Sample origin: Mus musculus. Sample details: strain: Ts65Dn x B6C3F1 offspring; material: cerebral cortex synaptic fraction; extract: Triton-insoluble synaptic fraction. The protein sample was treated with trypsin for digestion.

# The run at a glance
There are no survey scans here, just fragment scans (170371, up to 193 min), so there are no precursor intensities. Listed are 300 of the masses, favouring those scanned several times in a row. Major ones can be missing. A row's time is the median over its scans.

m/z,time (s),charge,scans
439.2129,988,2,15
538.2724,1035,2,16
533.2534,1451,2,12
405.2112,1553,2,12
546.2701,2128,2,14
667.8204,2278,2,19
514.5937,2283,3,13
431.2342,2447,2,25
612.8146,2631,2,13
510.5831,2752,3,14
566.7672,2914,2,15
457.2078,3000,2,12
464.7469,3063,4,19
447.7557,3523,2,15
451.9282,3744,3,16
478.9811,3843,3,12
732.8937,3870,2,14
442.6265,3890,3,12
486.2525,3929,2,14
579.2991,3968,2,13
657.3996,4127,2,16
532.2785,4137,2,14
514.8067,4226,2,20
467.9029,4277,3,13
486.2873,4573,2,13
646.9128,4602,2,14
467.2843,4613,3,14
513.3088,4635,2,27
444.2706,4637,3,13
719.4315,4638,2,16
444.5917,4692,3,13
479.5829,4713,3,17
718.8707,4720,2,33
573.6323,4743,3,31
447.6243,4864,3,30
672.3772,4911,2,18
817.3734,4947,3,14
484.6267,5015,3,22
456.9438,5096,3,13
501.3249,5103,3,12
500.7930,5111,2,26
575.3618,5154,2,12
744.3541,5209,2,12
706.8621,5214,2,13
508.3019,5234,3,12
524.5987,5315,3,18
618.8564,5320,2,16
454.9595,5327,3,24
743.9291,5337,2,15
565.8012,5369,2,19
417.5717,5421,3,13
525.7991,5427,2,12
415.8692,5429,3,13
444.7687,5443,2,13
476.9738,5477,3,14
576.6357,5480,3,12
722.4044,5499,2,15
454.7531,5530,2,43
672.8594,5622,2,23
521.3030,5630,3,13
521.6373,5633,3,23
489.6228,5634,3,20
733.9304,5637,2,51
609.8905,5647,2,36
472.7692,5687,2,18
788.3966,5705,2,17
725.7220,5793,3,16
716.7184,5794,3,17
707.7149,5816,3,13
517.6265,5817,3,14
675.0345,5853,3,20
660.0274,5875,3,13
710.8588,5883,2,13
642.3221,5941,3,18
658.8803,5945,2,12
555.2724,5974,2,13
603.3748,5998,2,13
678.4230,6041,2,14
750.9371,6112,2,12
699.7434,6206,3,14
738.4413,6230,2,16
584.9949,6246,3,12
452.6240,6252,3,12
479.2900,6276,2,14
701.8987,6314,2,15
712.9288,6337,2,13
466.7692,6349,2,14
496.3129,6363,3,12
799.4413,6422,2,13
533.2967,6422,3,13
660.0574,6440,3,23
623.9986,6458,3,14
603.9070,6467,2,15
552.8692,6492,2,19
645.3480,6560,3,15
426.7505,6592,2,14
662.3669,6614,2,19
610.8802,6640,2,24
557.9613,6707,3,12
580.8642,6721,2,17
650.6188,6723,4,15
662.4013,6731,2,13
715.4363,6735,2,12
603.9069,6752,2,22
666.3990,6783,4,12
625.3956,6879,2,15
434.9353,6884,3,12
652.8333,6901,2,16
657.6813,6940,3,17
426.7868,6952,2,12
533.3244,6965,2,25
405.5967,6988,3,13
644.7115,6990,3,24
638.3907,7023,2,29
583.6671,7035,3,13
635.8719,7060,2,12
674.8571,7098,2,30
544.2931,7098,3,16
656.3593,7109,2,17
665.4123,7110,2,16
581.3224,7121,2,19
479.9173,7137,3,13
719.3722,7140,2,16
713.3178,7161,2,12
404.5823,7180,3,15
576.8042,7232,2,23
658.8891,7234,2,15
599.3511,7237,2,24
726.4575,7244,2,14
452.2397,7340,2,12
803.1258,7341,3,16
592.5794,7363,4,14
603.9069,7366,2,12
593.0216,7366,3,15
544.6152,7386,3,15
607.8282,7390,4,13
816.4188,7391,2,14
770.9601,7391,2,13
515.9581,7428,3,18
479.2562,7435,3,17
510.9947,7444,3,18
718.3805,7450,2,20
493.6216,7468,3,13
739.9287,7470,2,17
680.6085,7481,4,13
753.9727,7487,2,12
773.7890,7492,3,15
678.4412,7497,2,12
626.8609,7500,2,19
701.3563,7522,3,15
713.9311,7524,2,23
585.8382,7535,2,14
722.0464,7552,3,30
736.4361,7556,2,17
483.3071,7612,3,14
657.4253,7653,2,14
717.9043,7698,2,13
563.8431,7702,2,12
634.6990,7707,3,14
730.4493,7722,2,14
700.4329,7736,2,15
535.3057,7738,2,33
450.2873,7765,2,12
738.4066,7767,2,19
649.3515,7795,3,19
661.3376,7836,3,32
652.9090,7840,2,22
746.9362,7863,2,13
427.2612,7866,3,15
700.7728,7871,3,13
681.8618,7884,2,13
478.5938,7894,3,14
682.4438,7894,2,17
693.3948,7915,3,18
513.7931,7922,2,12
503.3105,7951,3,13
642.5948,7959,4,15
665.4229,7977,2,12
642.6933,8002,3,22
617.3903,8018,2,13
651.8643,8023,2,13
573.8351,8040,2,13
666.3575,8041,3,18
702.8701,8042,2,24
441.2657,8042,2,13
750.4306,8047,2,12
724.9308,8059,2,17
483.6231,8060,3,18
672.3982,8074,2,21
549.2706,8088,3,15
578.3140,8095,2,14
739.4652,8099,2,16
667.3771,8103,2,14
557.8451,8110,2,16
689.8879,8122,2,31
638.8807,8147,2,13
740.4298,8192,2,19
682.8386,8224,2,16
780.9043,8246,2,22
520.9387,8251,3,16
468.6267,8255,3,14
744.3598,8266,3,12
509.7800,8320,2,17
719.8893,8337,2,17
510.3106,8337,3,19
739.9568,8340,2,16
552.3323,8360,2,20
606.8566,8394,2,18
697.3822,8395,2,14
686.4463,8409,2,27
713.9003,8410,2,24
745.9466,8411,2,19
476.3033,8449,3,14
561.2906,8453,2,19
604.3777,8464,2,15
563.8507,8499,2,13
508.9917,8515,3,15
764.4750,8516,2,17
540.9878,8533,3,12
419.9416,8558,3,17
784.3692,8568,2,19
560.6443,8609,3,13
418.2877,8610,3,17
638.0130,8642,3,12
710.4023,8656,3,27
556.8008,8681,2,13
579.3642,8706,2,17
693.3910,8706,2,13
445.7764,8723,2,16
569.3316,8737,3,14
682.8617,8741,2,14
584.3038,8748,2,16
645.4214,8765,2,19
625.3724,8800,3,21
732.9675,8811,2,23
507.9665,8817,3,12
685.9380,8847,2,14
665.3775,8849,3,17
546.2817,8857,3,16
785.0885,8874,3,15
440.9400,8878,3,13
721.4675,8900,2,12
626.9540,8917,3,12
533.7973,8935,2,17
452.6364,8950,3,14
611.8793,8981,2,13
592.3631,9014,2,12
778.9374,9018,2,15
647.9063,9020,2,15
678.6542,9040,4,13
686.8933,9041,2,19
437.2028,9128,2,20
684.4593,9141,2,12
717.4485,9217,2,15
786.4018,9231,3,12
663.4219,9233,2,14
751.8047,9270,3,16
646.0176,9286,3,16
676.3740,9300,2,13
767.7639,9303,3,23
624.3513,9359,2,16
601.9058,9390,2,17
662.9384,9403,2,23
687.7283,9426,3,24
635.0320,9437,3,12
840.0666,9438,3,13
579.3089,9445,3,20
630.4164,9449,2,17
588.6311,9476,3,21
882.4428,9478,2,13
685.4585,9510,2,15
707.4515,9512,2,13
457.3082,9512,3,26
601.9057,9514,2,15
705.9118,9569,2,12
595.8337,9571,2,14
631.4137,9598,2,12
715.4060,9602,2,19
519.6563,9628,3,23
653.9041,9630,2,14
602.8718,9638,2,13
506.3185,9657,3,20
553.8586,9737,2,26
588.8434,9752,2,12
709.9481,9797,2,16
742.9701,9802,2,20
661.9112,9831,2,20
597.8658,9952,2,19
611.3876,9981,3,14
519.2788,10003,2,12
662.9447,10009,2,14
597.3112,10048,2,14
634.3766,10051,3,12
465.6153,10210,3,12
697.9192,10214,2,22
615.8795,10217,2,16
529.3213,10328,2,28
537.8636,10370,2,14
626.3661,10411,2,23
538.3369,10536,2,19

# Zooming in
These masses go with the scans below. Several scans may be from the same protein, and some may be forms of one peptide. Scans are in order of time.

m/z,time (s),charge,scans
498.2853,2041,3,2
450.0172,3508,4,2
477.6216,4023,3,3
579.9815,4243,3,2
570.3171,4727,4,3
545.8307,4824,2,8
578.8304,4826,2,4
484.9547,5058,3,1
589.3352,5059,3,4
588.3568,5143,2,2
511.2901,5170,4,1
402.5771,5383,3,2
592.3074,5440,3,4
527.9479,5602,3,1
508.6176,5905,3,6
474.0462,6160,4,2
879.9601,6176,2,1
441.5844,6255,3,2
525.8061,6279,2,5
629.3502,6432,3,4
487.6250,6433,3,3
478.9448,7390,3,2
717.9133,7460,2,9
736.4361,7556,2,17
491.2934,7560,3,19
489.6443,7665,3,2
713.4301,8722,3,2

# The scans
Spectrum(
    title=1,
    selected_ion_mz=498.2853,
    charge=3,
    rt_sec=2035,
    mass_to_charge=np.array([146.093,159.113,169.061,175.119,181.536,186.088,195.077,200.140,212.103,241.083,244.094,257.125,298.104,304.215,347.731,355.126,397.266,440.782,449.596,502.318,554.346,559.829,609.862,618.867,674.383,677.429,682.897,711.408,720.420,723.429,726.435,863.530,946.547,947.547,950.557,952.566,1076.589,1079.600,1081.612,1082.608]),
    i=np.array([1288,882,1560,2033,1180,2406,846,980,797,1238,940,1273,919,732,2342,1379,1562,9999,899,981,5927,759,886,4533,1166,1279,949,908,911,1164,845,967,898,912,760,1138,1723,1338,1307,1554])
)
Top hit: AGQENISVSK[TMTpro]R (0.99)
Protein: Sodium/potassium-transporting ATPase subunit alpha-2 (Atp1a2, Q6PIE5)
Explained peaks: 175.119 [y1]; 304.215 [y2²⁺]; 347.731 [y3²⁺]; 397.266 [y4²⁺]; 440.782 [y5²⁺]; 554.346 [y7²⁺]; 618.867 [y8²⁺]; 682.897 [y9²⁺]; 711.408 [y10²⁺]; 257.125 [b3]; 677.429 [y3-NH3]; 863.530 [y5-NH3]; 609.862 [y8-H2O²⁺]; 674.383 [y9-NH3²⁺]; 186.088 [internal GQ]; 244.094 [internal EN]

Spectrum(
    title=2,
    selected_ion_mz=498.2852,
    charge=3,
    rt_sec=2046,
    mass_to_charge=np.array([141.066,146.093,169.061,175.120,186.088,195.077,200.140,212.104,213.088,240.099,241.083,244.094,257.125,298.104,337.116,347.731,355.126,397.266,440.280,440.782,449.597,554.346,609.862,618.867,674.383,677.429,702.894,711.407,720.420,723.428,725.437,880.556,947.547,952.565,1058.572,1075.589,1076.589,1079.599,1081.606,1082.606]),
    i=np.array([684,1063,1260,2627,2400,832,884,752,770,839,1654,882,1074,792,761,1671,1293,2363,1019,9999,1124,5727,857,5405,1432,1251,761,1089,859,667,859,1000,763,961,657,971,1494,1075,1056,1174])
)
Same precursor as scan 1 and at about the same time. The peaks in common include that scan's b3, y1, y3²⁺, y4²⁺, y5²⁺, y7²⁺, y8²⁺ and y10²⁺.
Top hit: AGQENISVSK[TMTpro]R (0.99)
Protein: Sodium/potassium-transporting ATPase subunit alpha-2 (Atp1a2, Q6PIE5)
Explained peaks: 175.120 [y1]; 347.731 [y3²⁺]; 397.266 [y4²⁺]; 880.556 [y5]; 440.782 [y5²⁺]; 554.346 [y7²⁺]; 618.867 [y8²⁺]; 711.407 [y10²⁺]; 257.125 [b3]; 677.429 [y3-NH3]; 609.862 [y8-H2O²⁺]; 674.383 [y9-NH3²⁺]; 702.894 [y10-NH3²⁺]; 240.099 [b3-NH3]; 186.088 [internal GQ]; 244.094 [internal EN]

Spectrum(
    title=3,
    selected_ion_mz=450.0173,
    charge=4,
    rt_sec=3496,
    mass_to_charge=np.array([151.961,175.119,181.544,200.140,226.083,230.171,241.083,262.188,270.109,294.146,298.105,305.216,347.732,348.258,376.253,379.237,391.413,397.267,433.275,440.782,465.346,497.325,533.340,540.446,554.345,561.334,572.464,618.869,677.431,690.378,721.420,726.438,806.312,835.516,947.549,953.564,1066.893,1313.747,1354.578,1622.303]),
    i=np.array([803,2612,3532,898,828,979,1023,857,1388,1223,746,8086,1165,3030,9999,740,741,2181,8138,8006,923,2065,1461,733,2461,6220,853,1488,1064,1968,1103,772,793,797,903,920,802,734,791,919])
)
Against scan 1, the neutral mass is about 304.21 Da heavier. The peaks in common include that scan's y1, y3²⁺, y4²⁺, y5²⁺, y7²⁺ and y8²⁺. Shifted by that mass: scan 1's b3 to 561.334.
Top hit: [TMTpro]-AGQENISVSK[TMTpro]R (0.99)
Protein: Sodium/potassium-transporting ATPase subunit alpha-2 (Atp1a2, Q6PIE5)
Explained peaks: 175.119 [y1]; 347.732 [y3²⁺]; 397.267 [y4²⁺]; 440.782 [y5²⁺]; 497.325 [y6²⁺]; 554.345 [y7²⁺]; 618.869 [y8²⁺]; 376.253 [b1]; 433.275 [b2]; 561.334 [b3]; 690.378 [b4]; 677.431 [y3-NH3]; 348.258 [a1]; 533.340 [a3]; 305.216 [cleaved tag]

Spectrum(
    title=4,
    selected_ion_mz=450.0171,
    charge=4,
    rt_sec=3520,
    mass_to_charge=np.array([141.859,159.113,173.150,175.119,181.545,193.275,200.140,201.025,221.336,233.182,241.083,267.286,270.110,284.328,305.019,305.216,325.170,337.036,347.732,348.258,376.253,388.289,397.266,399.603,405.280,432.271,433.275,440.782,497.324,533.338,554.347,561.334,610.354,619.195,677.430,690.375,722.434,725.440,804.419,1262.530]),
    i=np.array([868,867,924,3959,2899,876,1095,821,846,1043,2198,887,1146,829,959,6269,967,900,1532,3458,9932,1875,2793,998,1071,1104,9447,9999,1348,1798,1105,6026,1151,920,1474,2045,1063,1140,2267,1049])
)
Same precursor as scan 3 and at about the same time. The peaks in common include that scan's b3, b4, y1, y3²⁺, y4²⁺, y5²⁺, y6²⁺ and y7²⁺.
Top hit: [TMTpro]-AGQENISVSK[TMTpro]R (0.99)
Protein: Sodium/potassium-transporting ATPase subunit alpha-2 (Atp1a2, Q6PIE5)
Explained peaks: 175.119 [y1]; 347.732 [y3²⁺]; 397.266 [y4²⁺]; 440.782 [y5²⁺]; 497.324 [y6²⁺]; 554.347 [y7²⁺]; 376.253 [b1]; 433.275 [b2]; 561.334 [b3]; 690.375 [b4]; 804.419 [b5]; 677.430 [y3-NH3]; 432.271 [y5-NH3²⁺]; 610.354 [y8-NH3²⁺]; 348.258 [a1]; 405.280 [a2]; 533.338 [a3]; 305.216 [cleaved tag]

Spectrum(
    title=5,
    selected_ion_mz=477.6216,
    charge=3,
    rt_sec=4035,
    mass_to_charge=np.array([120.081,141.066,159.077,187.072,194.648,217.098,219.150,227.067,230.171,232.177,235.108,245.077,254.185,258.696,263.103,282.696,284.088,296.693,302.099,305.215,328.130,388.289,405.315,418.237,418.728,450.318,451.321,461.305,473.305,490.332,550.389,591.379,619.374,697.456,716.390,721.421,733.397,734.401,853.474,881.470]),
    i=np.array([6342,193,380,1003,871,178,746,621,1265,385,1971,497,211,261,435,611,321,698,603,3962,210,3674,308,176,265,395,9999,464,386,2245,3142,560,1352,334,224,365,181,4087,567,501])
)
Top hit: K[TMTpro]GEDFVK[TMTpro] (0.75); else [TMTpro]-KGEDFVK[TMTpro] (0.05)
These differ only in where the modification sits.
Protein: Malate dehydrogenase, mitochondrial (Mdh2, P08249)
Explained peaks (first sequence): 451.321 [y1]; 550.389 [y2]; 697.456 [y3]; 490.332 [b2]; 619.374 [b3]; 734.401 [b4]; 881.470 [b5]; 473.305 [b2-NH3]; 716.390 [b4-H2O]; 405.315 [a1]; 591.379 [a3]; 853.474 [a5]; 159.077 [internal GE-CO]; 187.072 [internal GE]; 227.067 [internal ED-H2O]; 235.108 [internal DF-CO]; 245.077 [internal ED]; 263.103 [internal DF]; 284.088 [internal GED-H2O]; 302.099 [internal GED]; 120.081 [imm(F)]; 305.215 [cleaved tag]

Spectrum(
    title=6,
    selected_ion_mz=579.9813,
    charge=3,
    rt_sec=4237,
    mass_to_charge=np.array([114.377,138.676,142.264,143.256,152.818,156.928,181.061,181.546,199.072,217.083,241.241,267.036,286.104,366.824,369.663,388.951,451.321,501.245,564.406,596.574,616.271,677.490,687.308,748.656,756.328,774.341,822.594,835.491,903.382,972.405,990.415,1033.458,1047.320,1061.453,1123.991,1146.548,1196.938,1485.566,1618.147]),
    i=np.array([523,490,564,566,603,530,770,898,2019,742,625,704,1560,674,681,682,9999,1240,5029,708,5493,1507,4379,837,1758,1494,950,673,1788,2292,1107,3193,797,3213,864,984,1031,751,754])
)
Top hit: RDTAGDASESALLK[TMTpro] (0.99)
Protein: Sodium/potassium-transporting ATPase subunit alpha-2 (Atp1a2, Q6PIE5)
Explained peaks: 451.321 [y1]; 564.406 [y2]; 677.490 [y3]; 501.245 [b5]; 616.271 [b6]; 687.308 [b7]; 774.341 [b8]; 903.382 [b9]; 990.415 [b10]; 1061.453 [b11]; 756.328 [b8-H2O]; 972.405 [b10-H2O]; 1033.458 [a11]; 199.072 [internal DT-H2O]; 217.083 [internal DT]

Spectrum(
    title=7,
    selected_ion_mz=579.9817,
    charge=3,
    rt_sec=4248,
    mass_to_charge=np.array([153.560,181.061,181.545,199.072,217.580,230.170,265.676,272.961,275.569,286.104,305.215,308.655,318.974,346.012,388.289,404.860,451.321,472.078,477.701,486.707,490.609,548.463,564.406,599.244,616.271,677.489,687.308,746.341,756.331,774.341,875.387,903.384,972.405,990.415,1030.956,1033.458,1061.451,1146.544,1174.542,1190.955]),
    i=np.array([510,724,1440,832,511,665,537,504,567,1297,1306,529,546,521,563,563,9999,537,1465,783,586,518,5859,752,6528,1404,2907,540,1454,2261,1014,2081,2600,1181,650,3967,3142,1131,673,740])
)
Same precursor as scan 6 and at about the same time. The peaks in common include scan 6's b7, b8, b9, b10, b11, y1, y2 and y3.
Top hit: RDTAGDASESALLK[TMTpro] (0.99)
Protein: Sodium/potassium-transporting ATPase subunit alpha-2 (Atp1a2, Q6PIE5)
Explained peaks: 451.321 [y1]; 564.406 [y2]; 677.489 [y3]; 616.271 [b6]; 687.308 [b7]; 774.341 [b8]; 903.384 [b9]; 990.415 [b10]; 1061.451 [b11]; 1174.542 [b12]; 599.244 [b6-NH3]; 756.331 [b8-H2O]; 972.405 [b10-H2O]; 486.707 [b10-H2O²⁺]; 746.341 [a8]; 875.387 [a9]; 1033.458 [a11]; 1146.544 [a12]; 305.215 [cleaved tag]

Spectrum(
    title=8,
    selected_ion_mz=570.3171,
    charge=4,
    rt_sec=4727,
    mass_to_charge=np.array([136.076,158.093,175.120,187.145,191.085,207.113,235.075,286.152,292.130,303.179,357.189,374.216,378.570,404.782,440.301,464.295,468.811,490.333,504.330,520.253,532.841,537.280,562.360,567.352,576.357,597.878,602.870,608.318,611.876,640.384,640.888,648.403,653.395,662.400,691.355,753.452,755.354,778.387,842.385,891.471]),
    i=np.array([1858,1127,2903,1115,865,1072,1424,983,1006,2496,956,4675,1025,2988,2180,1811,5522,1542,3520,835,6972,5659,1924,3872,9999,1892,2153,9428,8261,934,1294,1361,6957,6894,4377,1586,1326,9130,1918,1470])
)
Top hit: [TMTpro]-AK[TMTpro]AGAGSATLSM[Oxidation]AYAGAR (0.99)
Protein: Malate dehydrogenase, mitochondrial (Mdh2, P08249)
Explained peaks: 175.120 [y1]; 303.179 [y3]; 374.216 [y4]; 537.280 [y5]; 608.318 [y6]; 755.354 [y7]; 842.385 [y8]; 404.782 [b2²⁺]; 440.301 [b3²⁺]; 468.811 [b4²⁺]; 504.330 [b5²⁺]; 532.841 [b6²⁺]; 576.357 [b7²⁺]; 611.876 [b8²⁺]; 662.400 [b9²⁺]; 158.093 [y1-NH3]; 286.152 [y3-NH3]; 357.189 [y4-NH3]; 520.253 [y5-NH3]; 691.355 [y7-CH4SO]; 778.387 [y8-CH4SO]; 891.471 [y9-CH4SO]; 567.352 [b7-H2O²⁺]; 602.870 [b8-H2O²⁺]; 653.395 [b9-H2O²⁺]; 753.452 [b11-H2O²⁺]; 235.075 [internal SM[Oxidation]]; 292.130 [internal YAG]; 136.076 [imm(Y)]

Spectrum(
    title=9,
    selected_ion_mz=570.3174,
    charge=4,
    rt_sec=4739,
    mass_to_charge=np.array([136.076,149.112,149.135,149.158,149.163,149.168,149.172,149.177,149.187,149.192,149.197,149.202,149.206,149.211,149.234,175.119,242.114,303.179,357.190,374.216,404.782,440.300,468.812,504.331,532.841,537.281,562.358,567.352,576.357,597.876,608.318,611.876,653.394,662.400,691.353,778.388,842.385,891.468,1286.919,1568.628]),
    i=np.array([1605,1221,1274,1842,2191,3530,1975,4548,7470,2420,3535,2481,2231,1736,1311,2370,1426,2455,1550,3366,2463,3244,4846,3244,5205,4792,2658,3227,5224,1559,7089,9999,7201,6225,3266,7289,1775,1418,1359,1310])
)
The same precursor as scan 8 and at about the same time. The peaks in common include that scan's b8²⁺, b9²⁺, y1, y3, y4, y5, y6 and y8.
Top hit: [TMTpro]-AK[TMTpro]AGAGSATLSM[Oxidation]AYAGAR (0.99)
Protein: Malate dehydrogenase, mitochondrial (Mdh2, P08249)
Explained peaks: 175.119 [y1]; 303.179 [y3]; 374.216 [y4]; 537.281 [y5]; 608.318 [y6]; 842.385 [y8]; 404.782 [b2²⁺]; 440.300 [b3²⁺]; 468.812 [b4²⁺]; 504.331 [b5²⁺]; 532.841 [b6²⁺]; 576.357 [b7²⁺]; 611.876 [b8²⁺]; 662.400 [b9²⁺]; 357.190 [y4-NH3]; 691.353 [y7-CH4SO]; 778.388 [y8-CH4SO]; 891.468 [y9-CH4SO]; 567.352 [b7-H2O²⁺]; 653.394 [b9-H2O²⁺]; 136.076 [imm(Y)]

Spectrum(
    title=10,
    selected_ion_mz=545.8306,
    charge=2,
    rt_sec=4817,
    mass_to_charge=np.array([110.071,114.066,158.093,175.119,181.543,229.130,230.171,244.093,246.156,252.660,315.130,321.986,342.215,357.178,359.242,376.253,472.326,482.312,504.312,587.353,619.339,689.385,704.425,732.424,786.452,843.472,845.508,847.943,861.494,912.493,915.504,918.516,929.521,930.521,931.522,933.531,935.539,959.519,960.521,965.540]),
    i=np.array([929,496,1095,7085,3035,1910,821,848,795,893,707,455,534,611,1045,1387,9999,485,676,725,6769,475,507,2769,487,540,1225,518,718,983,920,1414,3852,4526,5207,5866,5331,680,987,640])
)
Top hit: [TMTpro]-AQDILAR (0.99)
Protein: Sodium/potassium-transporting ATPase subunit alpha-2 (Atp1a2, Q6PIE5)
Explained peaks: 175.119 [y1]; 246.156 [y2]; 359.242 [y3]; 472.326 [y4]; 587.353 [y5]; 376.253 [b1]; 504.312 [b2]; 619.339 [b3]; 732.424 [b4]; 845.508 [b5]; 158.093 [y1-NH3]; 229.130 [y2-NH3]; 342.215 [y3-NH3]; 704.425 [a4]; 244.093 [internal QD]; 357.178 [internal QDI]

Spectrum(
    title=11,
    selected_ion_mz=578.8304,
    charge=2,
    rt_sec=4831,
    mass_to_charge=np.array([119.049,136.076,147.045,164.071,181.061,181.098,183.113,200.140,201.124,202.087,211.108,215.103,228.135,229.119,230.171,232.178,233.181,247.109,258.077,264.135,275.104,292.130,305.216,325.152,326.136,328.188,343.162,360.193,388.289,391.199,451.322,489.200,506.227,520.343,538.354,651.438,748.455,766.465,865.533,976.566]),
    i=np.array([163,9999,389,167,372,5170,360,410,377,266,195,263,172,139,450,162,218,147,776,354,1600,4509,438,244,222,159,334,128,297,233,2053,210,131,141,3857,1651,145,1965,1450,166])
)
Top hit: YQVDLSK[TMTpro] (0.99)
Protein: Sodium/potassium-transporting ATPase subunit alpha-2 (Atp1a2, Q6PIE5)
Explained peaks: 451.322 [y1]; 538.354 [y2]; 651.438 [y3]; 766.465 [y4]; 865.533 [y5]; 292.130 [b2]; 391.199 [b3]; 506.227 [b4]; 520.343 [y2-H2O]; 748.455 [y4-H2O]; 976.566 [y6-NH3]; 275.104 [b2-NH3]; 489.200 [b4-NH3]; 264.135 [a2]; 183.113 [internal LS-H2O]; 200.140 [internal QV-CO]; 201.124 [internal LS]; 215.103 [internal VD]; 228.135 [internal QV]; 229.119 [internal DL]; 328.188 [internal VDL]; 343.162 [internal QVD]; 136.076 [imm(Y)]; 305.216 [cleaved tag]

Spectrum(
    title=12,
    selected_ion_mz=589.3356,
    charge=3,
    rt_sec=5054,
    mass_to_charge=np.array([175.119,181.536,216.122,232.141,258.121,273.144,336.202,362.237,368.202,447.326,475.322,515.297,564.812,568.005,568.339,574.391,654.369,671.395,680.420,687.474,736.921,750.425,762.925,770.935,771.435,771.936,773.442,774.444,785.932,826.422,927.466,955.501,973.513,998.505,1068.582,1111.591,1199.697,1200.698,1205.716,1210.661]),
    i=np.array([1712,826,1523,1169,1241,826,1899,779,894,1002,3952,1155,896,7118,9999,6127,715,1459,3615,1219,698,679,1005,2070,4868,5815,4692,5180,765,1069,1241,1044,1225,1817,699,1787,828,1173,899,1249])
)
Top hit: [TMTpro]-GIVIATGDRTVM[Oxidation]GR (0.99)
Protein: Sodium/potassium-transporting ATPase subunit alpha-2 (Atp1a2, Q6PIE5)
Explained peaks: 175.119 [y1]; 232.141 [y2]; 368.202 [y6²⁺]; 362.237 [b1]; 475.322 [b2]; 574.391 [b3]; 687.474 [b4]; 515.297 [y5-CH4SO]; 671.395 [y6-CH4SO]; 336.202 [y6-CH4SO²⁺]; 447.326 [a2]; 568.005 [parent-CH4SO³⁺]; 568.339 [parent-CH4SO³⁺+i]

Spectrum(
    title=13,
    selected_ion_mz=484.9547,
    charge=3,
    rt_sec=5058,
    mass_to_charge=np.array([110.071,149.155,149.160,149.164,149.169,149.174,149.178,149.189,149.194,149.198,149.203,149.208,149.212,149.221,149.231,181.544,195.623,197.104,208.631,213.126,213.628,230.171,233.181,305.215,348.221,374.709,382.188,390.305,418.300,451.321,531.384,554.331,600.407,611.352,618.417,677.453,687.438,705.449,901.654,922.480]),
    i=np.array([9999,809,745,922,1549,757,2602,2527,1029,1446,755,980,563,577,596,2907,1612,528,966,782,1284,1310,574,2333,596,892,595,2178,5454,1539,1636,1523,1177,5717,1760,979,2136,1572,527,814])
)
Top hit: [TMTpro]-IISSHGCK[TMTpro] (0.99)
Protein: Sodium/potassium-transporting ATPase subunit alpha-2 (Atp1a2, Q6PIE5)
Explained peaks: 451.321 [y1]; 554.331 [y2]; 611.352 [y3]; 374.709 [y4²⁺]; 922.480 [y6]; 418.300 [b1]; 531.384 [b2]; 618.417 [b3]; 705.449 [b4]; 600.407 [b3-H2O]; 687.438 [b4-H2O]; 390.305 [a1]; 677.453 [a4]; 110.071 [imm(H)]; 305.215 [cleaved tag]

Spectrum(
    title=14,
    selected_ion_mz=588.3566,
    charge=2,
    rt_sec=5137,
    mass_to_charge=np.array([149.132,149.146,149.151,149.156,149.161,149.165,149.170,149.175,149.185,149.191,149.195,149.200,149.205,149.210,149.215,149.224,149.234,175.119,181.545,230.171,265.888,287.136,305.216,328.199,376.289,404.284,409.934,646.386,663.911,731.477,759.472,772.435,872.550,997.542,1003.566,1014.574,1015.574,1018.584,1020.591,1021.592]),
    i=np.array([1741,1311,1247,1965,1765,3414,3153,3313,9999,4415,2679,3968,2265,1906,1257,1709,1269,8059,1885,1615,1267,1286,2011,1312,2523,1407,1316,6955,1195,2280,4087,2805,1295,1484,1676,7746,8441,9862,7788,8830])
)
Top hit: [TMTpro]-VGQGLIER (0.75)
Protein: Trafficking protein particle complex subunit 6B (Trappc6b, Q9D289), if the peptide is right
Explained peaks: 175.119 [y1]; 772.435 [y7]; 404.284 [b1]; 646.386 [b4]; 759.472 [b5]; 872.550 [b6]; 287.136 [y2-NH3]; 376.289 [a1]; 731.477 [a5]; 305.216 [cleaved tag]

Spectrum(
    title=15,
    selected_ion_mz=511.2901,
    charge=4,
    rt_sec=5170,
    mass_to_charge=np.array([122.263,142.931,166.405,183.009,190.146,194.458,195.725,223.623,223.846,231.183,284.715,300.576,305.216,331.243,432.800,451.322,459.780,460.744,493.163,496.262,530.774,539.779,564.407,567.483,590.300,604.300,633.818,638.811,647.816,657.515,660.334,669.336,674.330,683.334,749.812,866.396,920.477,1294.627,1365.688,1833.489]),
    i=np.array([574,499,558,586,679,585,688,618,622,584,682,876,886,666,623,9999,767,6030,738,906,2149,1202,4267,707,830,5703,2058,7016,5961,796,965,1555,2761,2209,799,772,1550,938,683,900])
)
Against scan 7, this peptide measures about 304.21 Da heavier. Shared peaks include that scan's y1 and y2. Shifted by that mass: that scan's b6 to 920.477, b10 to 1294.627.
Top hit: [TMTpro]-RDTAGDASESALLK[TMTpro] (0.99)
Protein: Sodium/potassium-transporting ATPase subunit alpha-2 (Atp1a2, Q6PIE5)
Explained peaks: 451.322 [y1]; 564.407 [y2]; 920.477 [b6]; 460.744 [b6²⁺]; 496.262 [b7²⁺]; 539.779 [b8²⁺]; 604.300 [b9²⁺]; 1294.627 [b10]; 647.816 [b10²⁺]; 683.334 [b11²⁺]; 530.774 [b8-H2O²⁺]; 638.811 [b10-H2O²⁺]; 674.330 [b11-H2O²⁺]; 305.216 [cleaved tag]

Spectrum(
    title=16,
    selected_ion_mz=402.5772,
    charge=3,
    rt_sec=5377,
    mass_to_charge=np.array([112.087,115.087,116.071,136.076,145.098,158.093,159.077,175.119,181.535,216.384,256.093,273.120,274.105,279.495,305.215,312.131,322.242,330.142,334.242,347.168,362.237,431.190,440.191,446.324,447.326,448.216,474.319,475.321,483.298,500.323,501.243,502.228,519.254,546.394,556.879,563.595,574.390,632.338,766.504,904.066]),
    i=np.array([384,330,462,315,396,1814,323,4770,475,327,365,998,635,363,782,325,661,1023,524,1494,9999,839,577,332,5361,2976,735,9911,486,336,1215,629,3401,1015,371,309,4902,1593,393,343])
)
Relative to scan 12, the neutral mass is about 560.28 Da lighter. The peaks in common include that scan's b1, b2, b3 and y1.
Top hit: [TMTpro]-GIVIATGDR (0.99)
Protein: Sodium/potassium-transporting ATPase subunit alpha-2 (Atp1a2, Q6PIE5)
Explained peaks: 175.119 [y1]; 347.168 [y3]; 448.216 [y4]; 519.254 [y5]; 632.338 [y6]; 362.237 [b1]; 475.321 [b2]; 574.390 [b3]; 158.093 [y1-NH3]; 273.120 [y2-NH3]; 330.142 [y3-NH3]; 431.190 [y4-NH3]; 501.243 [y5-H2O]; 502.228 [y5-NH3]; 334.242 [a1]; 447.326 [a2]; 546.394 [a3]; 159.077 [internal TG]; 256.093 [internal TGD-H2O]; 274.105 [internal TGD]; 112.087 [imm(R-NH3)]; 305.215 [cleaved tag]

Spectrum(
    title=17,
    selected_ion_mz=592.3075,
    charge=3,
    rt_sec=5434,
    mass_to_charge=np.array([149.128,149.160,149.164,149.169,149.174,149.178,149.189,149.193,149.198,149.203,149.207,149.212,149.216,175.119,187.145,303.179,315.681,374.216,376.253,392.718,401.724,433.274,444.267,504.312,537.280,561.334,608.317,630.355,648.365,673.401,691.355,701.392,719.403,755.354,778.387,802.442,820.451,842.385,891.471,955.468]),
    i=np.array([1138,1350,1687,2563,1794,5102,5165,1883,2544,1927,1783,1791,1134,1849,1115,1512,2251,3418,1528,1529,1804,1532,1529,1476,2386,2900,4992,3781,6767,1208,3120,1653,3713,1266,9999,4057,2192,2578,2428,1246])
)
Relative to scan 8, this peptide measures about 503.34 Da lighter. Recurring here: scan 8's y1, y3, y4, y5, y6, y7 and y8.
Top hit: [TMTpro]-AGAGSATLSM[Oxidation]AYAGAR (0.99)
Protein: Malate dehydrogenase, mitochondrial (Mdh2, P08249)
Explained peaks: 175.119 [y1]; 303.179 [y3]; 374.216 [y4]; 537.280 [y5]; 608.317 [y6]; 755.354 [y7]; 842.385 [y8]; 955.468 [y9]; 376.253 [b1]; 433.274 [b2]; 504.312 [b3]; 561.334 [b4]; 648.365 [b5]; 719.403 [b6]; 820.451 [b7]; 691.355 [y7-CH4SO]; 778.387 [y8-CH4SO]; 891.471 [y9-CH4SO]; 630.355 [b5-H2O]; 701.392 [b6-H2O]; 802.442 [b7-H2O]

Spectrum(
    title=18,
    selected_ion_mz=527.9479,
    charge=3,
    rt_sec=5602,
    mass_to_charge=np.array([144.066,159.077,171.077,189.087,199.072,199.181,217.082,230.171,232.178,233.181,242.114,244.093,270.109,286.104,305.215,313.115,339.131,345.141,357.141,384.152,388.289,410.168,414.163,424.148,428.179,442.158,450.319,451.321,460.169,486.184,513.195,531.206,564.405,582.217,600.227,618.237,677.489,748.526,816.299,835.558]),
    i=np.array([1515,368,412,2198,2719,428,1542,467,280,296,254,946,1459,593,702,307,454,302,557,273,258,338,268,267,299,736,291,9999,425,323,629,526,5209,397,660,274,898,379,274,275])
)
Relative to scan 6, the neutral mass is about 156.10 Da lighter. Shared peaks include that scan's y1, y2 and y3. Shifted by that mass: scan 6's b5 to 345.141 (b4 here), b6 to 460.169 (b5 here), b7 to 531.206 (b6 here), b8 to 618.237 (b7 here).
Top hit: DTAGDASESALLK[TMTpro] (0.99)
Protein: Sodium/potassium-transporting ATPase subunit alpha-2 (Atp1a2, Q6PIE5)
Explained peaks: 451.321 [y1]; 564.405 [y2]; 677.489 [y3]; 748.526 [y4]; 835.558 [y5]; 217.082 [b2]; 345.141 [b4]; 460.169 [b5]; 531.206 [b6]; 618.237 [b7]; 199.072 [b2-H2O]; 270.109 [b3-H2O]; 442.158 [b5-H2O]; 513.195 [b6-H2O]; 600.227 [b7-H2O]; 816.299 [b9-H2O]; 189.087 [a2]; 159.077 [internal AS]; 244.093 [internal AGD]; 305.215 [cleaved tag]

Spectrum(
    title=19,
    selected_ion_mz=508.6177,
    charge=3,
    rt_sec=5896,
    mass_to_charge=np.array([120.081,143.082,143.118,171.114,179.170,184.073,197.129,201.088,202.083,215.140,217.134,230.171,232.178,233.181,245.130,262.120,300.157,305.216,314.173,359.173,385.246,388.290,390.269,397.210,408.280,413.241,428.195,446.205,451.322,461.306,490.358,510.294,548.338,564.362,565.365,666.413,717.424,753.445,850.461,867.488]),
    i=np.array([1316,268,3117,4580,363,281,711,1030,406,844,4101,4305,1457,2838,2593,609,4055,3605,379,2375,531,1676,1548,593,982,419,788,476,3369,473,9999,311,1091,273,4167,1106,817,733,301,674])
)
Top hit: VAEIPFNSTNK[TMTpro] (0.99)
Protein: Sodium/potassium-transporting ATPase subunit alpha-2 (Atp1a2, Q6PIE5) (or a close relative)
Explained peaks: 451.322 [y1]; 565.365 [y2]; 666.413 [y3]; 753.445 [y4]; 867.488 [y5]; 171.114 [b2]; 300.157 [b3]; 413.241 [b4]; 510.294 [b5]; 548.338 [y2-NH3]; 850.461 [y5-NH3]; 143.118 [a2]; 385.246 [a4]; 314.173 [internal AEI]; 359.173 [internal PFN]; 446.205 [internal PFNS]; 120.081 [imm(F)]; 305.216 [cleaved tag]

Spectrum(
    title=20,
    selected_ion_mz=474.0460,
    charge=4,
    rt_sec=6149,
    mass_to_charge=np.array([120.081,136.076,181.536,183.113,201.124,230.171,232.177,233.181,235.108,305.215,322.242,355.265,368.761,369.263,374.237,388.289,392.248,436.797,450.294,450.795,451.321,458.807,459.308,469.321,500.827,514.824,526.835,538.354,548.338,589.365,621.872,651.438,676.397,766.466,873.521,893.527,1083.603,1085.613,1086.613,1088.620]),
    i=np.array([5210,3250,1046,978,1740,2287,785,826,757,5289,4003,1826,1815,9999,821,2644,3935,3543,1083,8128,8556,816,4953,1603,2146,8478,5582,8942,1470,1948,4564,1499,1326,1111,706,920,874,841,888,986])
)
Compared with scan 11, the neutral mass is about 736.51 Da heavier. Shared peaks include scan 11's y1, y2, y3 and y4.
Top hit: [TMTpro]-K[TMTpro]YQVDLSK[TMTpro] (0.99)
Protein: Sodium/potassium-transporting ATPase subunit alpha-2 (Atp1a2, Q6PIE5)
Explained peaks: 451.321 [y1]; 538.354 [y2]; 651.438 [y3]; 766.466 [y4]; 369.263 [b1²⁺]; 450.795 [b2²⁺]; 514.824 [b3²⁺]; 621.872 [b5²⁺]; 183.113 [internal LS-H2O]; 201.124 [internal LS]; 136.076 [imm(Y)]; 305.215 [cleaved tag]

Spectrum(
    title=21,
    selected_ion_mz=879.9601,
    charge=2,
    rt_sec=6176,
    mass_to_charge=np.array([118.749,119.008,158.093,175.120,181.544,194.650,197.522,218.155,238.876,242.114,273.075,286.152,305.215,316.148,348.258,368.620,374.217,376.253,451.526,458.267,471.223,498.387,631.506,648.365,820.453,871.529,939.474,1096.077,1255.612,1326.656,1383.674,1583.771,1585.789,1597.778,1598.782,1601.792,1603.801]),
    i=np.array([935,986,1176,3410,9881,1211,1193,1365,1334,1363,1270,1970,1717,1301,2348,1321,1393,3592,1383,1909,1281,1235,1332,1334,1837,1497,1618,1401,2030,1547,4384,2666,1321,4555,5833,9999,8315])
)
Compared with scan 17, this peptide measures about 16.00 Da lighter. Shared peaks include that scan's b1, b5, b7, y1 and y4. Moved by the same mass: scan 17's y9 to 939.474.
Top hit: [TMTpro]-AGAGSATLSMAYAGAR (0.90)
Protein: Malate dehydrogenase, mitochondrial (Mdh2, P08249)
Explained peaks: 175.120 [y1]; 374.217 [y4]; 939.474 [y9]; 1255.612 [y13]; 1326.656 [y14]; 1383.674 [y15]; 376.253 [b1]; 648.365 [b5]; 820.453 [b7]; 158.093 [y1-NH3]; 286.152 [y3-NH3]; 348.258 [a1]; 305.215 [cleaved tag]

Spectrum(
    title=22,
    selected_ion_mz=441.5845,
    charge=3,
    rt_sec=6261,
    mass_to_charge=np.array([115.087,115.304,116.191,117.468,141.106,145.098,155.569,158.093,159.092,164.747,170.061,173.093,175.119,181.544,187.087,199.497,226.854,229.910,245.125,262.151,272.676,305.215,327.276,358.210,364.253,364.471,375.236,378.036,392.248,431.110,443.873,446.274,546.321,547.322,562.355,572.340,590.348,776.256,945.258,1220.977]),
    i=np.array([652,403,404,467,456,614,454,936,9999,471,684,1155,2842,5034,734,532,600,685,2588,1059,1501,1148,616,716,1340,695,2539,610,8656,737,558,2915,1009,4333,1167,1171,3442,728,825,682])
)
Top hit: [TMTpro]-SPTWTALSR (0.99)
Protein: Sodium/potassium-transporting ATPase subunit alpha-2 (Atp1a2, Q6PIE5)
Explained peaks: 175.119 [y1]; 262.151 [y2]; 375.236 [y3]; 446.274 [y4]; 547.322 [y5]; 392.248 [b1]; 590.348 [b3]; 158.093 [y1-NH3]; 245.125 [y2-NH3]; 358.210 [y3-NH3]; 572.340 [b3-H2O]; 364.253 [a1]; 562.355 [a3]; 145.098 [internal TA-CO]; 173.093 [internal TA]; 159.092 [imm(W)]; 305.215 [cleaved tag]

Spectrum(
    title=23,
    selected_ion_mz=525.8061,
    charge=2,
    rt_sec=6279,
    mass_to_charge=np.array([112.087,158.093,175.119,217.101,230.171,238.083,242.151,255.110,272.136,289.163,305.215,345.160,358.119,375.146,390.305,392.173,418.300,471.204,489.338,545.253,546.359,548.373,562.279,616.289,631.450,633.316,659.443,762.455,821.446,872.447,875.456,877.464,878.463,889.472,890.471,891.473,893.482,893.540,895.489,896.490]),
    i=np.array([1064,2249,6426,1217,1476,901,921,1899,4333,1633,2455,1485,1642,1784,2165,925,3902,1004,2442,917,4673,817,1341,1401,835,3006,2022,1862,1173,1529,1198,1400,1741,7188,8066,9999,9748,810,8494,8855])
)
Top hit: [TMTpro]-IAGLCNR (0.99)
Protein: Sodium/potassium-transporting ATPase subunit alpha-2 (Atp1a2, Q6PIE5) (or a close relative)
Explained peaks: 175.119 [y1]; 289.163 [y2]; 392.173 [y3]; 562.279 [y5]; 633.316 [y6]; 418.300 [b1]; 489.338 [b2]; 546.359 [b3]; 659.443 [b4]; 762.455 [b5]; 158.093 [y1-NH3]; 272.136 [y2-NH3]; 375.146 [y3-NH3]; 545.253 [y5-NH3]; 616.289 [y6-NH3]; 390.305 [a1]; 631.450 [a4]; 242.151 [internal AGL]; 345.160 [internal AGLC]; 112.087 [imm(R-NH3)]; 305.215 [cleaved tag]

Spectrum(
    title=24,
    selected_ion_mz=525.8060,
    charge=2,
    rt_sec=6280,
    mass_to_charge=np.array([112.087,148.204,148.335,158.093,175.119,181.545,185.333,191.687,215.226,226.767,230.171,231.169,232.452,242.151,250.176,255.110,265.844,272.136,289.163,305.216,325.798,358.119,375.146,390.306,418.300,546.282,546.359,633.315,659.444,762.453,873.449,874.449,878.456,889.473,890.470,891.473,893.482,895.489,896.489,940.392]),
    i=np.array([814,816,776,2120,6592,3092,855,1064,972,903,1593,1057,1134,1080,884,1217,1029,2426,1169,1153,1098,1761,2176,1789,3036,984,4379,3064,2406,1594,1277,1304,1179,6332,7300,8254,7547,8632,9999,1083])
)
The same precursor as scan 23 and at about the same time. Shared peaks include scan 23's b1, b3, b4, b5, y1, y2 and y6.
Top hit: [TMTpro]-IAGLCNR (0.95)
Protein: Sodium/potassium-transporting ATPase subunit alpha-2 (Atp1a2, Q6PIE5) (or a close relative)
Explained peaks: 175.119 [y1]; 289.163 [y2]; 633.315 [y6]; 418.300 [b1]; 546.359 [b3]; 659.444 [b4]; 762.453 [b5]; 158.093 [y1-NH3]; 272.136 [y2-NH3]; 375.146 [y3-NH3]; 390.306 [a1]; 242.151 [internal AGL]; 112.087 [imm(R-NH3)]; 305.216 [cleaved tag]

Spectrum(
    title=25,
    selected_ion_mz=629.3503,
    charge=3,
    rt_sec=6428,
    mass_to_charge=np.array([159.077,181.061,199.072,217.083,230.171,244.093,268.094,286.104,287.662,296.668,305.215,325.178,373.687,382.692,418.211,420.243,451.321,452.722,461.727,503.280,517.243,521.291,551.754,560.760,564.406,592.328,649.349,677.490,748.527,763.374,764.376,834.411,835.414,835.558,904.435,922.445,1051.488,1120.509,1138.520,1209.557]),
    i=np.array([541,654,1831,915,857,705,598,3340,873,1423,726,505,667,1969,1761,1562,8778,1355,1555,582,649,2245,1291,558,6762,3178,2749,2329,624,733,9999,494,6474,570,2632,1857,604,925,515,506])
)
Relative to scan 18, the neutral mass is about 304.21 Da heavier. Shared peaks include that scan's y1, y2, y3, y4 and y5. Shifted by that mass: that scan's b2 to 521.291, b4 to 649.349, b5 to 764.376, b6 to 835.414, b7 to 922.445.
Top hit: [TMTpro]-DTAGDASESALLK[TMTpro] (0.99)
Protein: Sodium/potassium-transporting ATPase subunit alpha-2 (Atp1a2, Q6PIE5)
Explained peaks: 451.321 [y1]; 564.406 [y2]; 677.490 [y3]; 748.527 [y4]; 835.558 [y5]; 420.243 [b1]; 521.291 [b2]; 592.328 [b3]; 649.349 [b4]; 764.376 [b5]; 835.414 [b6]; 922.445 [b7]; 1051.488 [b8]; 1138.520 [b9]; 1209.557 [b10]; 503.280 [b2-H2O]; 904.435 [b7-H2O]; 1120.509 [b9-H2O]; 159.077 [internal AS]; 199.072 [internal SE-H2O]; 217.083 [internal SE]; 244.093 [internal AGD]; 305.215 [cleaved tag]

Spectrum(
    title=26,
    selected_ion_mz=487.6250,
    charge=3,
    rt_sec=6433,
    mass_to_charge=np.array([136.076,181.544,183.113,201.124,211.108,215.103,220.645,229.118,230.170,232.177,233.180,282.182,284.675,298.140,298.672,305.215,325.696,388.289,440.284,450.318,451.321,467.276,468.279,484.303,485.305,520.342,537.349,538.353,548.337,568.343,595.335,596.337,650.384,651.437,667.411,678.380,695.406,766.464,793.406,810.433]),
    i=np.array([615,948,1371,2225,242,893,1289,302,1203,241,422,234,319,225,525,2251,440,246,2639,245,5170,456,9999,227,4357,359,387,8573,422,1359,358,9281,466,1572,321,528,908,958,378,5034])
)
Compared with scan 11, the neutral mass is about 304.21 Da heavier. Recurring here: scan 11's y1, y2, y3 and y4. Shifted by that mass: that scan's b2 to 596.337, b3 to 695.406, b4 to 810.433.
Top hit: [TMTpro]-YQVDLSK[TMTpro] (0.99)
Protein: Sodium/potassium-transporting ATPase subunit alpha-2 (Atp1a2, Q6PIE5)
Explained peaks: 451.321 [y1]; 538.353 [y2]; 651.437 [y3]; 766.464 [y4]; 468.279 [b1]; 596.337 [b2]; 695.406 [b3]; 810.433 [b4]; 520.342 [y2-H2O]; 678.380 [b3-NH3]; 793.406 [b4-NH3]; 440.284 [a1]; 568.343 [a2]; 667.411 [a3]; 183.113 [internal LS-H2O]; 201.124 [internal LS]; 215.103 [internal VD]; 229.118 [internal DL]; 136.076 [imm(Y)]; 305.215 [cleaved tag]

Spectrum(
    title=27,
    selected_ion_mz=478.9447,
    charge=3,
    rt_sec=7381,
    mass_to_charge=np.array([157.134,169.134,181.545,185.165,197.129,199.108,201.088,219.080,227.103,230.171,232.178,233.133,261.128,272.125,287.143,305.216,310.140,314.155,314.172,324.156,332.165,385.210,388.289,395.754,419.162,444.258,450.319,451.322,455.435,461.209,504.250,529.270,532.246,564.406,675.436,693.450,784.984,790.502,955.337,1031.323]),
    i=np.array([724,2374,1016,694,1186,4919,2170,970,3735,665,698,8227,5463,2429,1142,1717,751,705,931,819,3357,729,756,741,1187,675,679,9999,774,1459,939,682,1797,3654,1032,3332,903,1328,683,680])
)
Top hit: M[Oxidation]IAEAIPELK[TMTpro] (0.99)
Protein: Malate dehydrogenase, mitochondrial (Mdh2, P08249)
Explained peaks: 451.322 [y1]; 564.406 [y2]; 693.450 [y3]; 790.502 [y4]; 395.754 [y4²⁺]; 261.128 [b2]; 332.165 [b3]; 461.209 [b4]; 532.246 [b5]; 675.436 [y3-H2O]; 197.129 [b2-CH4SO]; 314.155 [b3-H2O]; 233.133 [a2]; 504.250 [a5]; 199.108 [internal PE-CO]; 201.088 [internal AE]; 227.103 [internal PE]; 272.125 [internal AEA]; 314.172 [internal IAE]; 385.210 [internal IAEA]; 305.216 [cleaved tag]

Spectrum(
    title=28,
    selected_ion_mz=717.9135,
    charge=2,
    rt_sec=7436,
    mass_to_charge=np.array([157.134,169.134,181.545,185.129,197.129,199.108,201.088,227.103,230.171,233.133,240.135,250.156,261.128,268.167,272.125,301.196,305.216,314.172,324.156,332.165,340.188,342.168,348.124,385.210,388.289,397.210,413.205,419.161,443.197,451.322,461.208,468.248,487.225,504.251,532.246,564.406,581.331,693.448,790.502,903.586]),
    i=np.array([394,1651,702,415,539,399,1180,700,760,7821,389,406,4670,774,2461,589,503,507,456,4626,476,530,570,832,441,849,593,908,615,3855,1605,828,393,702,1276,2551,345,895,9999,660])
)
Same neutral mass as scan 27, at another charge. The peaks in common include scan 27's b2, b3, b4, b5, y1, y2, y3 and y4.
Top hit: M[Oxidation]IAEAIPELK[TMTpro] (0.99)
Protein: Malate dehydrogenase, mitochondrial (Mdh2, P08249)
Explained peaks: 451.322 [y1]; 564.406 [y2]; 693.448 [y3]; 790.502 [y4]; 903.586 [y5]; 261.128 [b2]; 332.165 [b3]; 461.208 [b4]; 532.246 [b5]; 197.129 [b2-CH4SO]; 268.167 [b3-CH4SO]; 397.210 [b4-CH4SO]; 443.197 [b4-H2O]; 468.248 [b5-CH4SO]; 581.331 [b6-CH4SO]; 233.133 [a2]; 504.251 [a5]; 157.134 [internal IA-CO]; 185.129 [internal IA]; 199.108 [internal PE-CO]; 201.088 [internal AE]; 227.103 [internal PE]; 272.125 [internal AEA]; 314.172 [internal IAE]; 340.188 [internal IPE]; 385.210 [internal IAEA]; 305.216 [cleaved tag]

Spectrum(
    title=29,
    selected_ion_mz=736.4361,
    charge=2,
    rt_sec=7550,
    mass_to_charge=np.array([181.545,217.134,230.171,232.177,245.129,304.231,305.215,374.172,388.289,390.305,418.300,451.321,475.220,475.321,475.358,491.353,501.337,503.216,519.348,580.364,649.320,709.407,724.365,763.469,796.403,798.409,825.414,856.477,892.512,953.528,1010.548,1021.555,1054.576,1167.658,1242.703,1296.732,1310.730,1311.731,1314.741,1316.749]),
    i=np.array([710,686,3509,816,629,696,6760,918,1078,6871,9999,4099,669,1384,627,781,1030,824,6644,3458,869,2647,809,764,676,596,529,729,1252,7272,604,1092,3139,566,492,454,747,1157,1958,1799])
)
Top hit: [TMTpro]-ITPFEEK[TMTpro] (0.99)
Protein: Malate dehydrogenase, mitochondrial (Mdh2, P08249)
Explained peaks: 451.321 [y1]; 580.364 [y2]; 709.407 [y3]; 856.477 [y4]; 953.528 [y5]; 1054.576 [y6]; 418.300 [b1]; 519.348 [b2]; 763.469 [b4]; 892.512 [b5]; 1021.555 [b6]; 501.337 [b2-H2O]; 390.305 [a1]; 491.353 [a2]; 217.134 [internal PF-CO]; 245.129 [internal PF]; 374.172 [internal PFE]; 475.220 [internal TPFE]; 503.216 [internal PFEE]; 305.215 [cleaved tag]

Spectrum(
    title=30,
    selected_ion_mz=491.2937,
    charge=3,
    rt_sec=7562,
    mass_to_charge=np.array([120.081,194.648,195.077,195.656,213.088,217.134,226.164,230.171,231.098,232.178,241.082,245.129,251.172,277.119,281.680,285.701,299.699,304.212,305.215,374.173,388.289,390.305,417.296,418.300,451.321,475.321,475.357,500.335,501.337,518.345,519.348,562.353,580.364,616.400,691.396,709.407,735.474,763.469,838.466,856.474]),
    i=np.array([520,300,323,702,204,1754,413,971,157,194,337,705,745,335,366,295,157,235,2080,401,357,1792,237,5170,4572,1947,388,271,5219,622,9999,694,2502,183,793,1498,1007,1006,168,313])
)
The same neutral mass as scan 29, in a different charge state and at about the same time. Shared peaks include that scan's b1, b2, b4, y1, y2, y3 and y4.
Top hit: [TMTpro]-ITPFEEK[TMTpro] (0.99)
Protein: Malate dehydrogenase, mitochondrial (Mdh2, P08249)
Explained peaks: 451.321 [y1]; 226.164 [y1²⁺]; 580.364 [y2]; 709.407 [y3]; 856.474 [y4]; 418.300 [b1]; 519.348 [b2]; 616.400 [b3]; 763.469 [b4]; 562.353 [y2-H2O]; 281.680 [y2-H2O²⁺]; 691.396 [y3-H2O]; 838.466 [y4-H2O]; 501.337 [b2-H2O]; 390.305 [a1]; 735.474 [a4]; 217.134 [internal PF-CO]; 245.129 [internal PF]; 277.119 [internal FE]; 374.173 [internal PFE]; 120.081 [imm(F)]; 305.215 [cleaved tag]

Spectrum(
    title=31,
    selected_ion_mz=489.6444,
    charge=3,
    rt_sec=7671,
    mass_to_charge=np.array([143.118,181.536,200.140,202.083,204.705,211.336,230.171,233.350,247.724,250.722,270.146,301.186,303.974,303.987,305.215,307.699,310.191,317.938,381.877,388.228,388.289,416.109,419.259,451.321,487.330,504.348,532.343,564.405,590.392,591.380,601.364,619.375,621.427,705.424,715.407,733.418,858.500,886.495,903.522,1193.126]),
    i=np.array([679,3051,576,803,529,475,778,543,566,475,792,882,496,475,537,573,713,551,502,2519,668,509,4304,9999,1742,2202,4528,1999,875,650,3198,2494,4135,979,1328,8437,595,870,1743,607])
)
Top hit: [TMTpro]-GGLSNLGIK[TMTpro] (0.99)
Protein: Trafficking protein particle complex subunit 6B (Trappc6b, Q9D289)
Explained peaks: 451.321 [y1]; 564.405 [y2]; 621.427 [y3]; 419.259 [b2]; 532.343 [b3]; 619.375 [b4]; 733.418 [b5]; 903.522 [b7]; 601.364 [b4-H2O]; 715.407 [b5-H2O]; 886.495 [b7-NH3]; 504.348 [a3]; 591.380 [a4]; 705.424 [a5]; 202.083 [internal SN]; 305.215 [cleaved tag]

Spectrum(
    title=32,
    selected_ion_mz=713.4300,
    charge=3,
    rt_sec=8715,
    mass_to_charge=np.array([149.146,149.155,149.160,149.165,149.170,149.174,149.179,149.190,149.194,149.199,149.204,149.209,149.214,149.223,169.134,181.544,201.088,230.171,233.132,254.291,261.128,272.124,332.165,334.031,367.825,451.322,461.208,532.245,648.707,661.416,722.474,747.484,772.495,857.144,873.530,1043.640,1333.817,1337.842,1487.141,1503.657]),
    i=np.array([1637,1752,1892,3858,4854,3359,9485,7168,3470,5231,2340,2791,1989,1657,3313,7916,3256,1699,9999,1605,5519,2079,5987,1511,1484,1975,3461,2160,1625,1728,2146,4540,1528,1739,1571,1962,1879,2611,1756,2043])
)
Against scan 28, the neutral mass is about 703.46 Da heavier. Shared peaks include that scan's b2, b3, b4, b5 and y1.
Top hit: M[Oxidation]IAEAIPELK[TMTpro]ASIK[TMTpro] (0.99)
Protein: Malate dehydrogenase, mitochondrial (Mdh2, P08249)
Explained peaks: 451.322 [y1]; 722.474 [y4]; 747.484 [y8²⁺]; 261.128 [b2]; 332.165 [b3]; 461.208 [b4]; 532.245 [b5]; 233.132 [a2]; 272.124 [internal AEA]; 772.495 [internal PELK[TMTpro]]

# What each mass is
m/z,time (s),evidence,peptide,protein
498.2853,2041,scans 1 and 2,AGQENISVSK[TMTpro]R,Atp1a2
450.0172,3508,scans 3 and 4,[TMTpro]-AGQENISVSK[TMTpro]R,Atp1a2
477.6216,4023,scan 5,K[TMTpro]GEDFVK[TMTpro] (site uncertain),Mdh2
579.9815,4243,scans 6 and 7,RDTAGDASESALLK[TMTpro],Atp1a2
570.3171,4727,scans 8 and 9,[TMTpro]-AK[TMTpro]AGAGSATLSM[Oxidation]AYAGAR,Mdh2
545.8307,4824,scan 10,[TMTpro]-AQDILAR,Atp1a2
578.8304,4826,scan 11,YQVDLSK[TMTpro],Atp1a2
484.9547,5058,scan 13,[TMTpro]-IISSHGCK[TMTpro],Atp1a2
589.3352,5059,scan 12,[TMTpro]-GIVIATGDRTVM[Oxidation]GR,Atp1a2
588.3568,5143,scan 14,[TMTpro]-VGQGLIER (uncertain),"Trappc6b, if the peptide is right"
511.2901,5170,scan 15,[TMTpro]-RDTAGDASESALLK[TMTpro],Atp1a2
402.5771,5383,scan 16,[TMTpro]-GIVIATGDR,Atp1a2
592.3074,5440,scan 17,[TMTpro]-AGAGSATLSM[Oxidation]AYAGAR,Mdh2
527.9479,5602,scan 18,DTAGDASESALLK[TMTpro],Atp1a2
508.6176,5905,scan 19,VAEIPFNSTNK[TMTpro],Atp1a2 (or a close relative)
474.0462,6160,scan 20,[TMTpro]-K[TMTpro]YQVDLSK[TMTpro],Atp1a2
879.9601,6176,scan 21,[TMTpro]-AGAGSATLSMAYAGAR,Mdh2
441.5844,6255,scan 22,[TMTpro]-SPTWTALSR,Atp1a2
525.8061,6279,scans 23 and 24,[TMTpro]-IAGLCNR,Atp1a2 (or a close relative)
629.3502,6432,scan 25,[TMTpro]-DTAGDASESALLK[TMTpro],Atp1a2
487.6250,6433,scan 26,[TMTpro]-YQVDLSK[TMTpro],Atp1a2
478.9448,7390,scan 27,M[Oxidation]IAEAIPELK[TMTpro],Mdh2
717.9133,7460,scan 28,M[Oxidation]IAEAIPELK[TMTpro],Mdh2
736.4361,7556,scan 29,[TMTpro]-ITPFEEK[TMTpro],Mdh2
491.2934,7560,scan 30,[TMTpro]-ITPFEEK[TMTpro],Mdh2
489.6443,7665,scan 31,[TMTpro]-GGLSNLGIK[TMTpro],Trappc6b
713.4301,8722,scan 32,M[Oxidation]IAEAIPELK[TMTpro]ASIK[TMTpro],Mdh2

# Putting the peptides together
- Scans 1, 2, 3, 4, 6, 7, 10, 11, 12, 13, 15, 16, 18, 19, 20, 22, 23, 24, 25 and 26: 12 peptides of Sodium/potassium-transporting ATPase subunit alpha-2 (Atp1a2, Q6PIE5). These scans cover residues 52-59, 66-72, 203-210, 254-267, 413-428, 433-456 and 475-485 of its 1020 residues. 2 of the peptides could also come from a close relative.
- Scans 5, 8, 9, 17, 21, 27, 28, 29, 30 and 32: 6 peptides of Malate dehydrogenase, mitochondrial (Mdh2, P08249). These scans cover residues 240-257 and 308-335 of its 338 residues.